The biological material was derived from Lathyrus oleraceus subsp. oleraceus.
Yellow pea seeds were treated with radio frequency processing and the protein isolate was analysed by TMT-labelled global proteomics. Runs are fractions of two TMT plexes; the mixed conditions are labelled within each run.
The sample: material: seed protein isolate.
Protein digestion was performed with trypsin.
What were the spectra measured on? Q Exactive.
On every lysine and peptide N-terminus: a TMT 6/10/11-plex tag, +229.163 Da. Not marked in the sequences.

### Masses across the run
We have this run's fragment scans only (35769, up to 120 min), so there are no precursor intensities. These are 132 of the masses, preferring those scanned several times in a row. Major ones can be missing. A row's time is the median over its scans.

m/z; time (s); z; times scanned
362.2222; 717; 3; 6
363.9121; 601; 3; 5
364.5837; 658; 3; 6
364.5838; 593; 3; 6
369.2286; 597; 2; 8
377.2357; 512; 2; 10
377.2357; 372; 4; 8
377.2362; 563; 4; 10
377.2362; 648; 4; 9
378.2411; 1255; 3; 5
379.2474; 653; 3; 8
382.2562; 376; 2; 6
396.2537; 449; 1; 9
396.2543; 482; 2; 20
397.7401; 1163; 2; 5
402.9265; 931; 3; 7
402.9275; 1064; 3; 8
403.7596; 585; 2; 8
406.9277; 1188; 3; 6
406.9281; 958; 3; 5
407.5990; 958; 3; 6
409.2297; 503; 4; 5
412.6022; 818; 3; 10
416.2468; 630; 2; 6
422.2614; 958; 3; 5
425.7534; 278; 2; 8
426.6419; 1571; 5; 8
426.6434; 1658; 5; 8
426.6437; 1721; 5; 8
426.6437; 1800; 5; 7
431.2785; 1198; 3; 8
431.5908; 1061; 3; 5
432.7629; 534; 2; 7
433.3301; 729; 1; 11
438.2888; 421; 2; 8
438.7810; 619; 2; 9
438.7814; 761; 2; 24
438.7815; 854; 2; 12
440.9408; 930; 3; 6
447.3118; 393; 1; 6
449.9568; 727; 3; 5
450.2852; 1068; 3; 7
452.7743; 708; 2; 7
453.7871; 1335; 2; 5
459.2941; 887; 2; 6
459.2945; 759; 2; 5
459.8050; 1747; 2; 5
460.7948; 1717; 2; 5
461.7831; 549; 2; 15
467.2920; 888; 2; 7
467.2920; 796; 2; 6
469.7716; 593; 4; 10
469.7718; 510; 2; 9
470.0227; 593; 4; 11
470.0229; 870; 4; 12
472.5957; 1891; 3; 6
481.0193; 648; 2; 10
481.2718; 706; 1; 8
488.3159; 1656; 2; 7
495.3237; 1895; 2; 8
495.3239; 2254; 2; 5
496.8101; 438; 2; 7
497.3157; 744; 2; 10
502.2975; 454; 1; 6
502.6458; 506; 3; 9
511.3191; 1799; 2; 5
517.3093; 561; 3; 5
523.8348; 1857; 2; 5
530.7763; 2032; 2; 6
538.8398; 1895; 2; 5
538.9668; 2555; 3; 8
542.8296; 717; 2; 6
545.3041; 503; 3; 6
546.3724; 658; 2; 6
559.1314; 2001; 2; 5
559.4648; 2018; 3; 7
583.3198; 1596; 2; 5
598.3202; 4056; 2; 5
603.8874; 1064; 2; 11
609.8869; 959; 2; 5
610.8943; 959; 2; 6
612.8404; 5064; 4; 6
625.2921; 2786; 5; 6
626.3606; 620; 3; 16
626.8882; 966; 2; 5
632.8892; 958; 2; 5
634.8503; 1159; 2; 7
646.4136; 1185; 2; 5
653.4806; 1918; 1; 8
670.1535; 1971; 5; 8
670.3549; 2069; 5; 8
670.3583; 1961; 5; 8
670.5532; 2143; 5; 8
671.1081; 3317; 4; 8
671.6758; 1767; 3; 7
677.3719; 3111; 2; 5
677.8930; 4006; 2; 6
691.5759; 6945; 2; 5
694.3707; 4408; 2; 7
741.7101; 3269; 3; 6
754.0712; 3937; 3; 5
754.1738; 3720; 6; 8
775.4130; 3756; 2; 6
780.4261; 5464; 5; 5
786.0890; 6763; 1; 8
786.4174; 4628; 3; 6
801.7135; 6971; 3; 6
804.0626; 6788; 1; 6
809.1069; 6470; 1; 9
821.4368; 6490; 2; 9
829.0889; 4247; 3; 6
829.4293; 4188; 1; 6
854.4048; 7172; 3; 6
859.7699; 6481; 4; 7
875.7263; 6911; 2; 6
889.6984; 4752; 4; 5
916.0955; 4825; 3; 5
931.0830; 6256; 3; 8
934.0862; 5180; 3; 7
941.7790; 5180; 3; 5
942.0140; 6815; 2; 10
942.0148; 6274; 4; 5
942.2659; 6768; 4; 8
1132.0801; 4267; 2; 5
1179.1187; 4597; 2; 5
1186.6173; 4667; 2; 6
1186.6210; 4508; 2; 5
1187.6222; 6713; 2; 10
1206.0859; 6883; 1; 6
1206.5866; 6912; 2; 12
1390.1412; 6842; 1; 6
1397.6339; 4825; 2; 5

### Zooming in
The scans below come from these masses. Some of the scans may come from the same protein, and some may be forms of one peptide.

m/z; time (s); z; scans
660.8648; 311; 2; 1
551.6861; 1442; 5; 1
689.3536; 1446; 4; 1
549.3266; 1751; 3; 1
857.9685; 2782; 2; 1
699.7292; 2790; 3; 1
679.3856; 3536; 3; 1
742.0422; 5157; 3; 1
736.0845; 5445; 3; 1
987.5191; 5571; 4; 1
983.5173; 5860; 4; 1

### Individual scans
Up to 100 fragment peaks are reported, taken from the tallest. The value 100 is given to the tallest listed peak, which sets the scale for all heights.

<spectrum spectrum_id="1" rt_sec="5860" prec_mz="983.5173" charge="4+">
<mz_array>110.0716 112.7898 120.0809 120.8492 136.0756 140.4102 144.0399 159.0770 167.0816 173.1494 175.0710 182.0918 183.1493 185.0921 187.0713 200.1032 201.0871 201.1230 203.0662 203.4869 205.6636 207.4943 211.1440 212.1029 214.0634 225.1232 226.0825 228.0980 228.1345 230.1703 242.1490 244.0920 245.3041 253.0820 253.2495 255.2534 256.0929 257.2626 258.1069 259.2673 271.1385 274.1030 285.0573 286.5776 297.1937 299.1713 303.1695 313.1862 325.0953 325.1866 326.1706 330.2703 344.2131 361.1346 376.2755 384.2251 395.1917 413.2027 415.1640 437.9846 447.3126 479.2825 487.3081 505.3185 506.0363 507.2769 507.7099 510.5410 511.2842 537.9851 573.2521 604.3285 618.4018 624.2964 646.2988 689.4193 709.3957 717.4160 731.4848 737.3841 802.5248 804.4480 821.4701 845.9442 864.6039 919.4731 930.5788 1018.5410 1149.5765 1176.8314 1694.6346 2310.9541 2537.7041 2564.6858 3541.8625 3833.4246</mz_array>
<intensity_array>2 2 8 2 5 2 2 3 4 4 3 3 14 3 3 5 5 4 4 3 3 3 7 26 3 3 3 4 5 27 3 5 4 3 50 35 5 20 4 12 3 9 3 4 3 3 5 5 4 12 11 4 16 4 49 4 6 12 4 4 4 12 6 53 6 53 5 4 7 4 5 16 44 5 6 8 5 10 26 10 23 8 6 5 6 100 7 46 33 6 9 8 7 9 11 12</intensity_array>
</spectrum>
Peak annotations: {"imm. Y": 136.0756, "internal SA": 159.0770, "internal SP-H2O": 167.0816, "internal SS": 175.0710, "internal PL-CO": 183.1493, "internal SP": 185.0921, "internal EG": 187.0713, "internal QA": 200.1032, "internal AE": 201.0871, "internal LS": 201.1230, "internal SD": 203.0662, "internal PL": 211.1440, "internal PN": 212.1029, "internal NI": 228.1345, "whole tag": 230.1703, "internal IQ": 242.1490, "internal EGS-H2O": 256.0929, "internal AEG": 258.1069, "internal QAA": 271.1385, "internal EGS": 274.1030, "internal VQA": 299.1713, "internal IQA": 313.1862, "internal PNI": 325.1866, "internal PLD": 326.1706, "b1": 344.2131, "internal EGSS": 361.1346, "y1": 376.2755, "internal PLSD": 413.2027, "a2": 479.2825, "y2-H2O": 487.3081, "y2": 505.3185, "b2": 507.2769, "b3": 604.3285, "y3": 618.4018, "internal PLDSPN": 624.2964, "a4": 689.4193, "b4": 717.4160, "y4": 731.4848, "y5": 802.5248, "b5": 804.4480, "b6": 919.4731, "y6": 930.5788, "b7": 1018.5410, "b8": 1149.5765}
Candidate peptides:
1) NYPLSDVMPLDSPNIVQAAEGSSSADIQALLEK 90%

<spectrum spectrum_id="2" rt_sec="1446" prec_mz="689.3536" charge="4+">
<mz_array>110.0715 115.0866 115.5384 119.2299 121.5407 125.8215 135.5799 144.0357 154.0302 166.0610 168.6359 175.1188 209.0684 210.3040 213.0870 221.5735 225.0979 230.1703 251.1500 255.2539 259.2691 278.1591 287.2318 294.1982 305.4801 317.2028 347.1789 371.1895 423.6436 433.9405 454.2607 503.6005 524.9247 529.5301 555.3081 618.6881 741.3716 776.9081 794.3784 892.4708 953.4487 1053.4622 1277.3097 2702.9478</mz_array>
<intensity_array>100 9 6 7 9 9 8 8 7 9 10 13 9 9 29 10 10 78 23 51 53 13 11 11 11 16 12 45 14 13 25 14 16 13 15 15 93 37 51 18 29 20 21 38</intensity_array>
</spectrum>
Peak annotations: {"imm. H": 110.0715, "y1": 175.1188, "internal DP": 213.0870, "internal HS": 225.0979, "whole tag": 230.1703, "internal IH": 251.1500, "b3²⁺": 278.1591, "b1": 317.2028, "b5²⁺": 371.1895, "b2": 454.2607, "b3": 555.3081, "b5": 741.3716, "y7": 794.3784, "y14-H2O²⁺": 892.4708, "b7": 953.4487}
Candidate peptides:
1) SHTADPDIHSGQQKPGYTNSR 90%

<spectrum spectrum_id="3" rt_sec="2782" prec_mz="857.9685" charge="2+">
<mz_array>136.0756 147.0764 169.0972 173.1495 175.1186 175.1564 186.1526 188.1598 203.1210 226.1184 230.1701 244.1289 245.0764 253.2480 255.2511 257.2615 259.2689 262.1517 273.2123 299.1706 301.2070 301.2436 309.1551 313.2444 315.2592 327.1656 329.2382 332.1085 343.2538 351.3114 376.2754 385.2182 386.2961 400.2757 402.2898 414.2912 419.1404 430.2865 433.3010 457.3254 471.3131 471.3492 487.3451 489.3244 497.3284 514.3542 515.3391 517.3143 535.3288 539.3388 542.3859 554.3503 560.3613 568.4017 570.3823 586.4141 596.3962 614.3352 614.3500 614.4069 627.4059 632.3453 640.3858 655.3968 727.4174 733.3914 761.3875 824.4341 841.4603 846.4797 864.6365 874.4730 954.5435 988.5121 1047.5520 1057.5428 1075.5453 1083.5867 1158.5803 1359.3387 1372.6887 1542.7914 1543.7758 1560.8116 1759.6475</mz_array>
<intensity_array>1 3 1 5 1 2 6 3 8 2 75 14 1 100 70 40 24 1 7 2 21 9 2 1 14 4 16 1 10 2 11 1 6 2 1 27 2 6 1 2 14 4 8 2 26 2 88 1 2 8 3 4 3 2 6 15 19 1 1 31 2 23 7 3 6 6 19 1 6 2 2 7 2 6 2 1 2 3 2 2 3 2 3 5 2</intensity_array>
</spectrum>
Peak annotations: {"imm. Y": 136.0756, "whole tag": 230.1701, "a1": 315.2592, "b1": 343.2538, "y1": 376.2754, "a2": 402.2898, "b2": 430.2865, "a3": 489.3244, "b3": 517.3143, "y2": 539.3388, "b4-H2O": 614.3352, "b4": 632.3453, "y3": 640.3858, "y4": 727.4174, "a5": 733.3914, "b5": 761.3875, "y5-NH3": 824.4341, "y5": 841.4603, "a6": 846.4797, "b6": 874.4730, "y6": 954.5435, "b7": 988.5121, "a8": 1047.5520, "b8-H2O": 1057.5428, "b8": 1075.5453, "y7": 1083.5867, "b9-H2O": 1158.5803, "y10": 1372.6887}
Candidate peptides:
1) LSSDEINSTYK 99%

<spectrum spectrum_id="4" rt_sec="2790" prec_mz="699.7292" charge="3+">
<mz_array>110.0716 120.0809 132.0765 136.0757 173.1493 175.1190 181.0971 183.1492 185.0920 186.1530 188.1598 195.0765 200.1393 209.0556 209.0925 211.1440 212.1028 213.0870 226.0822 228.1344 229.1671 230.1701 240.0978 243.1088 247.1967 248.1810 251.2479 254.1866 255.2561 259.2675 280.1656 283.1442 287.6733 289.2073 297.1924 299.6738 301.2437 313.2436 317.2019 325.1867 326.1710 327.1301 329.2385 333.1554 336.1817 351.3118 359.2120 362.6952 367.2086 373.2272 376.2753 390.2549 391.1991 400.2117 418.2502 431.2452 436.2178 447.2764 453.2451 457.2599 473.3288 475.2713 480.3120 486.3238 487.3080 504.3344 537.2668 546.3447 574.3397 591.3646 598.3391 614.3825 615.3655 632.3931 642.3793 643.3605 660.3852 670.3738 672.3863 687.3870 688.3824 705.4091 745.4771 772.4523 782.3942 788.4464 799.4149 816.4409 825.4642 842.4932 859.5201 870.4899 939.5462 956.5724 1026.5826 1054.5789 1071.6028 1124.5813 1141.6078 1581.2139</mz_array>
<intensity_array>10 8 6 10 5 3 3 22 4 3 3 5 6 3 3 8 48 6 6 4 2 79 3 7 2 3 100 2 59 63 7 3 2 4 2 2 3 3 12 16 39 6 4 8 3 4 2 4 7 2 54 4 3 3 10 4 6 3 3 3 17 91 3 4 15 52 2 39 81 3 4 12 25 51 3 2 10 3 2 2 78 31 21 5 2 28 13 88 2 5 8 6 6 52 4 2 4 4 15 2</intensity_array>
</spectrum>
Peak annotations: {"internal PL-CO": 183.1492, "internal DP-CO": 185.0920, "internal NI-CO": 200.1393, "internal PL": 211.1440, "internal PN": 212.1028, "internal DP": 213.0870, "internal NI": 228.1344, "whole tag": 230.1701, "internal NQ": 243.1088, "a1": 289.2073, "b1": 317.2019, "internal PNI": 325.1867, "internal PLD": 326.1710, "internal DPN": 327.1301, "y1": 376.2753, "a2": 390.2549, "b2": 418.2502, "a3": 447.2764, "internal NQPL": 453.2451, "b3-H2O": 457.2599, "b3": 475.2713, "y2-H2O": 486.3238, "y2-NH3": 487.3080, "y2": 504.3344, "internal PLDPN": 537.2668, "a4": 546.3447, "b4": 574.3397, "y3-H2O": 614.3825, "y3-NH3": 615.3655, "y3": 632.3931, "a5": 660.3852, "b5-H2O": 670.3738, "b5": 688.3824, "y4": 745.4771, "a6": 788.4464, "b6-NH3": 799.4149, "b6": 816.4409, "y5-NH3": 842.4932, "y5": 859.5201, "y6-NH3": 939.5462, "y6": 956.5724, "b8": 1026.5826, "y7-NH3": 1054.5789, "y7": 1071.6028, "b9-NH3": 1124.5813, "b9": 1141.6078}
Candidate peptides:
1) STGVNQPLDPNIQQK 99%

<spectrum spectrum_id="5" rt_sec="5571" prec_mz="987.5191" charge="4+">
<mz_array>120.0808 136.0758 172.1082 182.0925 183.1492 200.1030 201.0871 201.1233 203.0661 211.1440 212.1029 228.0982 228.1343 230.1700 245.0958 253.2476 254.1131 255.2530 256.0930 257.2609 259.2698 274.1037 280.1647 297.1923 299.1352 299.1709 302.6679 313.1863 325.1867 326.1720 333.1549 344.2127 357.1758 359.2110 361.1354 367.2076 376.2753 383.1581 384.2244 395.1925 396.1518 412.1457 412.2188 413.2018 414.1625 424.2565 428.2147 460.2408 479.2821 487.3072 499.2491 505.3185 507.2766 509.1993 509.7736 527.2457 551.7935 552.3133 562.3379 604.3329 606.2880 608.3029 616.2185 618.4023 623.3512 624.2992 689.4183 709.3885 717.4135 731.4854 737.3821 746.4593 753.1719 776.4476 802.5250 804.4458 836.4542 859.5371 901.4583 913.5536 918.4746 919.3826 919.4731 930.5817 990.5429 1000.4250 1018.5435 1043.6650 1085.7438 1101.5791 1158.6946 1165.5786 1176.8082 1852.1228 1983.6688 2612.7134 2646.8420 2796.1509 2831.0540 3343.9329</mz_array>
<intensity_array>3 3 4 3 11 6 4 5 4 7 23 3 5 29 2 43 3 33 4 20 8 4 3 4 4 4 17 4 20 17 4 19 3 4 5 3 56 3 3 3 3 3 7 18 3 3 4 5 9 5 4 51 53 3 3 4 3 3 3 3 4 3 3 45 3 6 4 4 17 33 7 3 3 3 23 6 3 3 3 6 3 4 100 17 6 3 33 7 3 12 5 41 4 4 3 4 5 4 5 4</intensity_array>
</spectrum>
Compared with scan 1, the neutral mass is about 16.01 Da heavier. The peaks in common include that scan's b6, b7, y1, y2, y3, y4, y5 and y6. Moved by the same mass: scan 1's b8 to 1165.5786.
Peak annotations: {"imm. Y": 136.0758, "internal QA-CO": 172.1082, "internal PL-CO": 183.1492, "internal QA": 200.1030, "internal AE": 201.0871, "internal LS": 201.1233, "internal SD": 203.0661, "internal PL": 211.1440, "internal PN": 212.1029, "internal NI": 228.1343, "whole tag": 230.1700, "internal M[Oxidation]P": 245.0958, "internal EGS-H2O": 256.0930, "internal EGS": 274.1037, "internal SPN": 299.1352, "internal VQA": 299.1709, "internal IQA": 313.1863, "internal PNI": 325.1867, "internal PLD": 326.1720, "b1": 344.2127, "internal DIQ": 357.1758, "internal EGSS": 361.1354, "y1": 376.2753, "internal SPNI": 412.2188, "internal PLSD": 413.2018, "internal DSPN": 414.1625, "internal PNIV": 424.2565, "internal ADIQ": 428.2147, "a2": 479.2821, "y2-H2O": 487.3072, "y2": 505.3185, "b2": 507.2766, "internal PNIVQ": 552.3133, "b3": 604.3329, "y3": 618.4023, "internal PNIVQA": 623.3512, "internal PLDSPN": 624.2992, "a4": 689.4183, "b4": 717.4135, "y4": 731.4854, "a5": 776.4476, "y5": 802.5250, "b5": 804.4458, "b6-H2O": 901.4583, "y6-NH3": 913.5536, "b6": 919.4731, "y6": 930.5817, "a7": 990.5429, "b7": 1018.5435, "y7": 1043.6650, "b8-CH4SO": 1101.5791, "y8": 1158.6946, "b8": 1165.5786}
Candidate peptides:
1) NYPLSDVM[Oxidation]PLDSPNIVQAAEGSSSADIQALLEK 99%

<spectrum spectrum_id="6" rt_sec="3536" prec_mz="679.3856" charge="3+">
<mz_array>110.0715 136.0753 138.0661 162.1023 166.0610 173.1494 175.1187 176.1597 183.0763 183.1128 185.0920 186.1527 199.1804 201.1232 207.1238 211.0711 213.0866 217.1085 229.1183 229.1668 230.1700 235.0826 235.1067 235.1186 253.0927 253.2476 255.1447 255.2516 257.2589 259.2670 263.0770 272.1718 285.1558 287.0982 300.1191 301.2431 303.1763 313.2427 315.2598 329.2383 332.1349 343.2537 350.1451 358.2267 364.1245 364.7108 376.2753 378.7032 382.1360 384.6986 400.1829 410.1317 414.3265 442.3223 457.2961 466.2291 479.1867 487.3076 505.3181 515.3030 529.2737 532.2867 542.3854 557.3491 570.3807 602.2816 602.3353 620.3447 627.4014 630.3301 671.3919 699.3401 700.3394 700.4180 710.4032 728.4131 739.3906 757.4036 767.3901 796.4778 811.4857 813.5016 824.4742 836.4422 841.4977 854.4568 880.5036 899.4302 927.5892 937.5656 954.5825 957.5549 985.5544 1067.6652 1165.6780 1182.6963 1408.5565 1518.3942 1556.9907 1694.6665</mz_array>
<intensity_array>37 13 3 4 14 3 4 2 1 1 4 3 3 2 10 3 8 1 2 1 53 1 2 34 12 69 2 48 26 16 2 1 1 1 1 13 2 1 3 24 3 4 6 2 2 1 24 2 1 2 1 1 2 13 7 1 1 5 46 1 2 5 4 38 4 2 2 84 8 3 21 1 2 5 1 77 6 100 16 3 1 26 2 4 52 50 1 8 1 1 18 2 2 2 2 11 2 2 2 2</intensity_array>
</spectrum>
Peak annotations: {"imm. H": 110.0715, "internal DP-CO": 185.0920, "internal LD-CO": 201.1232, "internal PH-CO": 207.1238, "internal DP": 213.0866, "internal LD": 229.1183, "whole tag": 230.1700, "internal PH": 235.1186, "internal HD": 253.0927, "internal NGL": 285.1558, "internal DNG": 287.0982, "a1": 301.2431, "b1": 329.2383, "internal DPH": 350.1451, "internal HDE-H2O": 364.1245, "y1": 376.2753, "internal HDE": 382.1360, "internal LDNG": 400.1829, "a2": 414.3265, "b2": 442.3223, "internal PHDE": 479.1867, "y2-H2O": 487.3076, "y2": 505.3181, "b3": 557.3491, "y3-H2O": 602.3353, "y3": 620.3447, "b4": 671.3919, "a5": 700.4180, "b5-H2O": 710.4032, "b5": 728.4131, "y4-H2O": 739.3906, "y4": 757.4036, "a6": 813.5016, "b6-NH3": 824.4742, "y5-H2O": 836.4422, "b6": 841.4977, "y5": 854.4568, "b7": 954.5825, "b8": 1067.6652, "b9": 1182.6963}
Candidate peptides:
1) VLDNGLLIDPHDEK 99%

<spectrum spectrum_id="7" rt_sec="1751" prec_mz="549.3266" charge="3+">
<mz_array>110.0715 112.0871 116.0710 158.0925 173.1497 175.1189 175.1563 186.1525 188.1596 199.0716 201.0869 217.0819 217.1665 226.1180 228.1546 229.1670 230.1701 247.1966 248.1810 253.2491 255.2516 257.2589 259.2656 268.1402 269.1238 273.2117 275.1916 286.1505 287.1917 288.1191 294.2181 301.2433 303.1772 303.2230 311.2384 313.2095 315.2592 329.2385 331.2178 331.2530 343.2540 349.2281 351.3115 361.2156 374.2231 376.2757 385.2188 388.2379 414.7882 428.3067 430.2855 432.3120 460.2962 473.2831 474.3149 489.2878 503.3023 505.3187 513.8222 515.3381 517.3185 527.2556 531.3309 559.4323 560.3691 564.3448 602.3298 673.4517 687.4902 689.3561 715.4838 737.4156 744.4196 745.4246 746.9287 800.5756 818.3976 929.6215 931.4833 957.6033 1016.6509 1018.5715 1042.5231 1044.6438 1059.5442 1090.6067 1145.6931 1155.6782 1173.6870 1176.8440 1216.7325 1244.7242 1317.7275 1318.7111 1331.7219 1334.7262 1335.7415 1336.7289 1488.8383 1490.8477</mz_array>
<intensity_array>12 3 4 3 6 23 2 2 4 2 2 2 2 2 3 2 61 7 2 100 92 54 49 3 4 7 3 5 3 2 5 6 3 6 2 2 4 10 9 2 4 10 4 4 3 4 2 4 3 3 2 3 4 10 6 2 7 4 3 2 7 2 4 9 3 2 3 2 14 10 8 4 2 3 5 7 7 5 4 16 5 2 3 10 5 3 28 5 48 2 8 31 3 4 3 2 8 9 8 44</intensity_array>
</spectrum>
Peak annotations: {"imm. R-NH3": 112.0871, "y1-NH3": 158.0925, "y1": 175.1189, "whole tag": 230.1701, "y2-NH3": 286.1505, "internal SEA": 288.1191, "b1²⁺": 294.2181, "y2": 303.1772, "y3-NH3": 385.2188, "b3²⁺": 414.7882, "y4": 473.2831, "b5-H2O²⁺": 513.8222, "a1": 559.4323, "y5": 602.3298, "a2": 687.4902, "y6": 689.3561, "b2": 715.4838, "a3": 800.5756, "y7": 818.3976, "a4": 929.6215, "y8": 931.4833, "b4": 957.6033, "a5": 1016.6509, "y9-NH3": 1042.5231, "b5": 1044.6438, "y9": 1059.5442, "a6": 1145.6931, "b6-H2O": 1155.6782, "b6": 1173.6870, "a7": 1216.7325, "b7": 1244.7242}
Candidate peptides:
1) KQLESEAVQR 99%

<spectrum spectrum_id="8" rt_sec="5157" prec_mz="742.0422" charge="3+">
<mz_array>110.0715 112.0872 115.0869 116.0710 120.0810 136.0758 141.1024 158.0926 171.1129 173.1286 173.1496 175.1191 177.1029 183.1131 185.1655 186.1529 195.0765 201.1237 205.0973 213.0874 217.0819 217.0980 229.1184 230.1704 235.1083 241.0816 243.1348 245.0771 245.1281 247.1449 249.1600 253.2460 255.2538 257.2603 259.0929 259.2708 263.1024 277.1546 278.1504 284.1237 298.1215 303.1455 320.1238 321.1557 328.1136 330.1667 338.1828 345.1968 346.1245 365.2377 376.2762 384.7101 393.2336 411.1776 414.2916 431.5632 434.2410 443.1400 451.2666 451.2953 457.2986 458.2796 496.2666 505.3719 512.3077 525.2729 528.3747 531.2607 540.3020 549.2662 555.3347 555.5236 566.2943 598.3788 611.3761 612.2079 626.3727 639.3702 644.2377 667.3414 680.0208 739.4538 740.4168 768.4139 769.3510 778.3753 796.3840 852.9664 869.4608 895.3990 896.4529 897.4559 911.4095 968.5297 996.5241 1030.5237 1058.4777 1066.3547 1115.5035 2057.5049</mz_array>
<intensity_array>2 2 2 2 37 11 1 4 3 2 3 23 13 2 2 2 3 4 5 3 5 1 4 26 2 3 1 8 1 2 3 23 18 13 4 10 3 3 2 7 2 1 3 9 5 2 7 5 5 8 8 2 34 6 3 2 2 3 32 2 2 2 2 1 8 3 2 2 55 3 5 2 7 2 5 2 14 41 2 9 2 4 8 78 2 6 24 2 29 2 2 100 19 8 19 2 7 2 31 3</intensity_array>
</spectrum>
Peak annotations: {"imm. R-NH3": 112.0872, "imm. F": 120.0810, "imm. Y": 136.0758, "y1-NH3": 158.0926, "internal IG": 171.1129, "y1": 175.1191, "internal GF-CO": 177.1029, "internal VE-CO": 201.1237, "internal GF": 205.0973, "internal TD": 217.0819, "internal VE": 229.1184, "whole tag": 230.1704, "internal FD-CO": 235.1083, "internal EE-H2O": 241.0816, "internal DE": 245.0771, "internal FV": 247.1449, "internal LY-CO": 249.1600, "internal EE": 259.0929, "internal FD": 263.1024, "internal LY": 277.1546, "internal GFD": 320.1238, "y2-NH3": 321.1557, "internal DET-H2O": 328.1136, "internal TDL": 330.1667, "y2": 338.1828, "internal DET": 346.1245, "a1": 365.2377, "b1": 393.2336, "y3-NH3": 434.2410, "y3": 451.2666, "a2": 512.3077, "b2": 540.3020, "y4-NH3": 549.2662, "y4": 566.2943, "a3": 611.3761, "b3": 639.3702, "y5": 667.3414, "a4": 740.4168, "b4": 768.4139, "y6-H2O": 778.3753, "y6": 796.3840, "a5": 869.4608, "b5": 897.4559, "y7": 911.4095, "a6": 968.5297, "b6": 996.5241, "y8": 1058.4777, "y9": 1115.5035}
Candidate peptides:
1) YFVEEVIGFDETDLYR 99%

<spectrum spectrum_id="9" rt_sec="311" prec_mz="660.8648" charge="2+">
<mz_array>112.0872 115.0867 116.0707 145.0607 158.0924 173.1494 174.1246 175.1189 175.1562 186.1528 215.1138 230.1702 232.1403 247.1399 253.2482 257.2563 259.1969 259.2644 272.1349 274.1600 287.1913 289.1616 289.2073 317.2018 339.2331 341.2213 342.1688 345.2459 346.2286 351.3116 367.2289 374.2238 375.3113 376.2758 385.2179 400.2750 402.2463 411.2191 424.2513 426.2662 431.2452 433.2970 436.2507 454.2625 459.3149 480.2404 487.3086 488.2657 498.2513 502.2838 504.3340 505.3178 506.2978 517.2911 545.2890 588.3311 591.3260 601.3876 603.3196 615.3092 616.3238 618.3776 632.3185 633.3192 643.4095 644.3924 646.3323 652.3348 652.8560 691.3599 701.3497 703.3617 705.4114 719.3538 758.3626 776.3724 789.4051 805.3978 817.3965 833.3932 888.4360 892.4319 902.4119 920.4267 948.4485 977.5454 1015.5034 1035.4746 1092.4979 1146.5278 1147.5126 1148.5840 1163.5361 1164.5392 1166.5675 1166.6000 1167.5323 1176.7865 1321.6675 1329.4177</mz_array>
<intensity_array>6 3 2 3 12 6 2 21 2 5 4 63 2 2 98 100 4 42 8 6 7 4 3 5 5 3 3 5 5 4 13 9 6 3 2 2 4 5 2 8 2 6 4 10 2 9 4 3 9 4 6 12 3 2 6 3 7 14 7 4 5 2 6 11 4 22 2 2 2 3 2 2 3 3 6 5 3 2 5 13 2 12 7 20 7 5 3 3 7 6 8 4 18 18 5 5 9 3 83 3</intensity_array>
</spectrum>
Peak annotations: {"whole tag": 230.1702, "a1": 289.2073, "b1": 317.2018, "a2": 346.2286, "b2": 374.2238, "y1": 376.2758, "y2": 433.2970, "y3-NH3": 487.3086, "b3": 502.2838, "y3": 504.3340, "a4": 588.3311, "b4": 616.3238, "y4": 618.3776, "b5": 703.3617, "y5": 705.4114, "a6": 789.4051, "b6": 817.3965, "b7": 888.4360}
Candidate peptides:
1) SGQNSNAGK 90%

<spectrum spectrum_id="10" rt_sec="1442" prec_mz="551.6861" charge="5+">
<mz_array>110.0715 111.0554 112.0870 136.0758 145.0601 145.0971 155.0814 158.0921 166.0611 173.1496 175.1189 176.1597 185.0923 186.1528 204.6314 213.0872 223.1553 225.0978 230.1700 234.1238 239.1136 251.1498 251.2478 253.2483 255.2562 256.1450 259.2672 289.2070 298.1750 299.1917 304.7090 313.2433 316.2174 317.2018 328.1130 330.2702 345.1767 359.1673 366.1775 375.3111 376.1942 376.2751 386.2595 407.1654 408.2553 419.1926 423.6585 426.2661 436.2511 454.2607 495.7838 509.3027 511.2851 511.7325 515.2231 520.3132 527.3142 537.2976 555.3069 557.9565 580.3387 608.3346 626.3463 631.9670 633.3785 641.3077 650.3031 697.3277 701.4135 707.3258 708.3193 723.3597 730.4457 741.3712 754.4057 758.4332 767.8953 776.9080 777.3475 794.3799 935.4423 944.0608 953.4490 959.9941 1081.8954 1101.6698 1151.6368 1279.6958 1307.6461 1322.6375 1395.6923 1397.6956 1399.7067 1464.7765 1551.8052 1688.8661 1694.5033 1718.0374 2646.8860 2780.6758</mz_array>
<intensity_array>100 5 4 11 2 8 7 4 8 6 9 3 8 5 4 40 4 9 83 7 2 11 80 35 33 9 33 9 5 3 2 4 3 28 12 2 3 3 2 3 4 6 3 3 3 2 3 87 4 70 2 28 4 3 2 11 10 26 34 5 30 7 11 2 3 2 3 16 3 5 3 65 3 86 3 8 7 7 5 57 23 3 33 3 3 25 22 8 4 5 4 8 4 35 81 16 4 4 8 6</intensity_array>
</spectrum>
Same neutral mass as scan 2, at another charge and at about the same time. Recurring here: scan 2's b1, b2, b3, b5, b7, y1 and y7.
Peak annotations: {"imm. H": 110.0715, "imm. R-NH3": 112.0870, "imm. Y": 136.0758, "internal SG": 145.0601, "internal PG": 155.0814, "y1-NH3": 158.0921, "y1": 175.1189, "internal DP-CO": 185.0923, "internal DP": 213.0872, "internal IH-CO": 223.1553, "internal HS": 225.0978, "whole tag": 230.1700, "internal HT": 239.1136, "internal IH": 251.1498, "a1": 289.2070, "b1": 317.2018, "internal DPD": 328.1130, "y3-NH3": 359.1673, "internal DIH": 366.1775, "y3": 376.1942, "internal PGYT": 419.1926, "a2": 426.2661, "b2-H2O": 436.2511, "b2": 454.2607, "a3": 527.3142, "b3-H2O": 537.2976, "b3": 555.3069, "b4-H2O": 608.3346, "b4": 626.3463, "y6": 697.3277, "b5-H2O": 723.3597, "b5": 741.3712, "y12-NH3²⁺": 767.8953, "y7-NH3": 777.3475, "y7": 794.3799, "b7-H2O": 935.4423, "b7": 953.4490, "y8": 1151.6368, "y9": 1279.6958, "y11": 1464.7765, "y12": 1551.8052, "y13": 1688.8661}
Candidate peptides:
1) SHTADPDIHSGQQKPGYTNSR 99%

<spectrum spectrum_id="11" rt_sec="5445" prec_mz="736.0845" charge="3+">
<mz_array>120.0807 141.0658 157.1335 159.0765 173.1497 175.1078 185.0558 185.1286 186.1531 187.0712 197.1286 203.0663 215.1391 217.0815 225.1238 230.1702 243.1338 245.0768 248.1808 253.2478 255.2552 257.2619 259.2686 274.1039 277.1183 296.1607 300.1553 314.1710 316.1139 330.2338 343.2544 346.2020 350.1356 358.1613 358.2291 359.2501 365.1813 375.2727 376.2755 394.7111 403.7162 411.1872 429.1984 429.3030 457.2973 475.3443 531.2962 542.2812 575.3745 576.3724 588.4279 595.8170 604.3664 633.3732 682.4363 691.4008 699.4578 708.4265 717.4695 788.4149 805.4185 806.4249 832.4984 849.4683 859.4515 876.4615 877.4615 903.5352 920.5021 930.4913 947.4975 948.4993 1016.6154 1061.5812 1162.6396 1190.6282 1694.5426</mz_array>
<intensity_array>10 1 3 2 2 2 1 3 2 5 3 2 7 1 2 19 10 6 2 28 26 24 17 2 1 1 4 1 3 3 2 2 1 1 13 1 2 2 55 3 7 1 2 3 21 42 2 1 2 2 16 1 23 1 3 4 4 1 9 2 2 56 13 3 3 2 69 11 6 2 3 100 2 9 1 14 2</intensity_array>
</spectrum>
Peak annotations: {"imm. F": 120.0807, "internal AI-CO": 157.1335, "internal DA-CO": 159.0765, "internal SD-H2O": 185.0558, "internal AI": 185.1286, "internal DA": 187.0712, "internal SD": 203.0663, "internal IE-CO": 215.1391, "internal DE-CO": 217.0815, "internal IE-H2O": 225.1238, "whole tag": 230.1702, "internal IE": 243.1338, "internal DE": 245.0768, "internal SDA": 274.1039, "internal AIE-H2O": 296.1607, "internal LAD": 300.1553, "internal AIE": 314.1710, "internal ADE": 316.1139, "a1": 330.2338, "internal FSD": 350.1356, "internal DEL": 358.1613, "b1": 358.2291, "y1-NH3": 359.2501, "y1": 376.2755, "internal ELAD": 429.1984, "a2": 429.3030, "b2": 457.2973, "y2": 475.3443, "a3": 576.3724, "y3": 588.4279, "b3": 604.3664, "b4": 691.4008, "y4-H2O": 699.4578, "y4": 717.4695, "b5-H2O": 788.4149, "b5": 806.4249, "y5": 832.4984, "a6": 849.4683, "b6-H2O": 859.4515, "b6": 877.4615, "y6": 903.5352, "a7": 920.5021, "b7-H2O": 930.4913, "b7": 948.4993, "y7": 1016.6154, "b8": 1061.5812, "b9": 1190.6282}
Candidate peptides:
1) QVFSDAAIELADELVK 99%

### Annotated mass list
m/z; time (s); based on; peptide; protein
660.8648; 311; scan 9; SGQNSNAGK; Sucrose-phosphate synthase (A0A9D4X7K4)
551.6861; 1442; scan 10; SHTADPDIHSGQQKPGYTNSR; Uncharacterized protein (A0A9D4XPH3)
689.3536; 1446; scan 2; SHTADPDIHSGQQKPGYTNSR; Uncharacterized protein (A0A9D4XPH3)
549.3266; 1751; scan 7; KQLESEAVQR; Sucrose-phosphate synthase (A0A9D4X7K4)
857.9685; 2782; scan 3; LSSDEINSTYK; Sucrose-phosphate synthase (A0A9D4X7K4)
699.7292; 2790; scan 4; STGVNQPLDPNIQQK; Uncharacterized protein (A0A9D4XPH3)
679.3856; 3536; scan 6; VLDNGLLIDPHDEK; Sucrose-phosphate synthase (A0A9D4X7K4)
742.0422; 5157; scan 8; YFVEEVIGFDETDLYR; Sucrose-phosphate synthase (A0A9D4X7K4)
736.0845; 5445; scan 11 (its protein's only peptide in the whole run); QVFSDAAIELADELVK; LOG8 (rests on one peptide)
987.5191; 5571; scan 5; NYPLSDVM[Oxidation]PLDSPNIVQAAEGSSSADIQALLEK; Sucrose-phosphate synthase (A0A9D4X7K4)
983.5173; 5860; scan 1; NYPLSDVMPLDSPNIVQAAEGSSSADIQALLEK; Sucrose-phosphate synthase (A0A9D4X7K4)

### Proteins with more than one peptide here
- Scans 1, 3, 5, 6, 7, 8 and 9: 6 peptides of Sucrose-phosphate synthase (KIW84_041248, A0A9D4X7K4). These scans cover residues 41-56, 89-98, 360-370, 615-628, 766-774 and 1027-1059 of its 1065 residues.
- Scans 2, 4 and 10: 2 peptides of Uncharacterized protein (KIW84_030932, A0A9D4XPH3). These scans cover residues 33-53 and 97-111 of its 231 residues.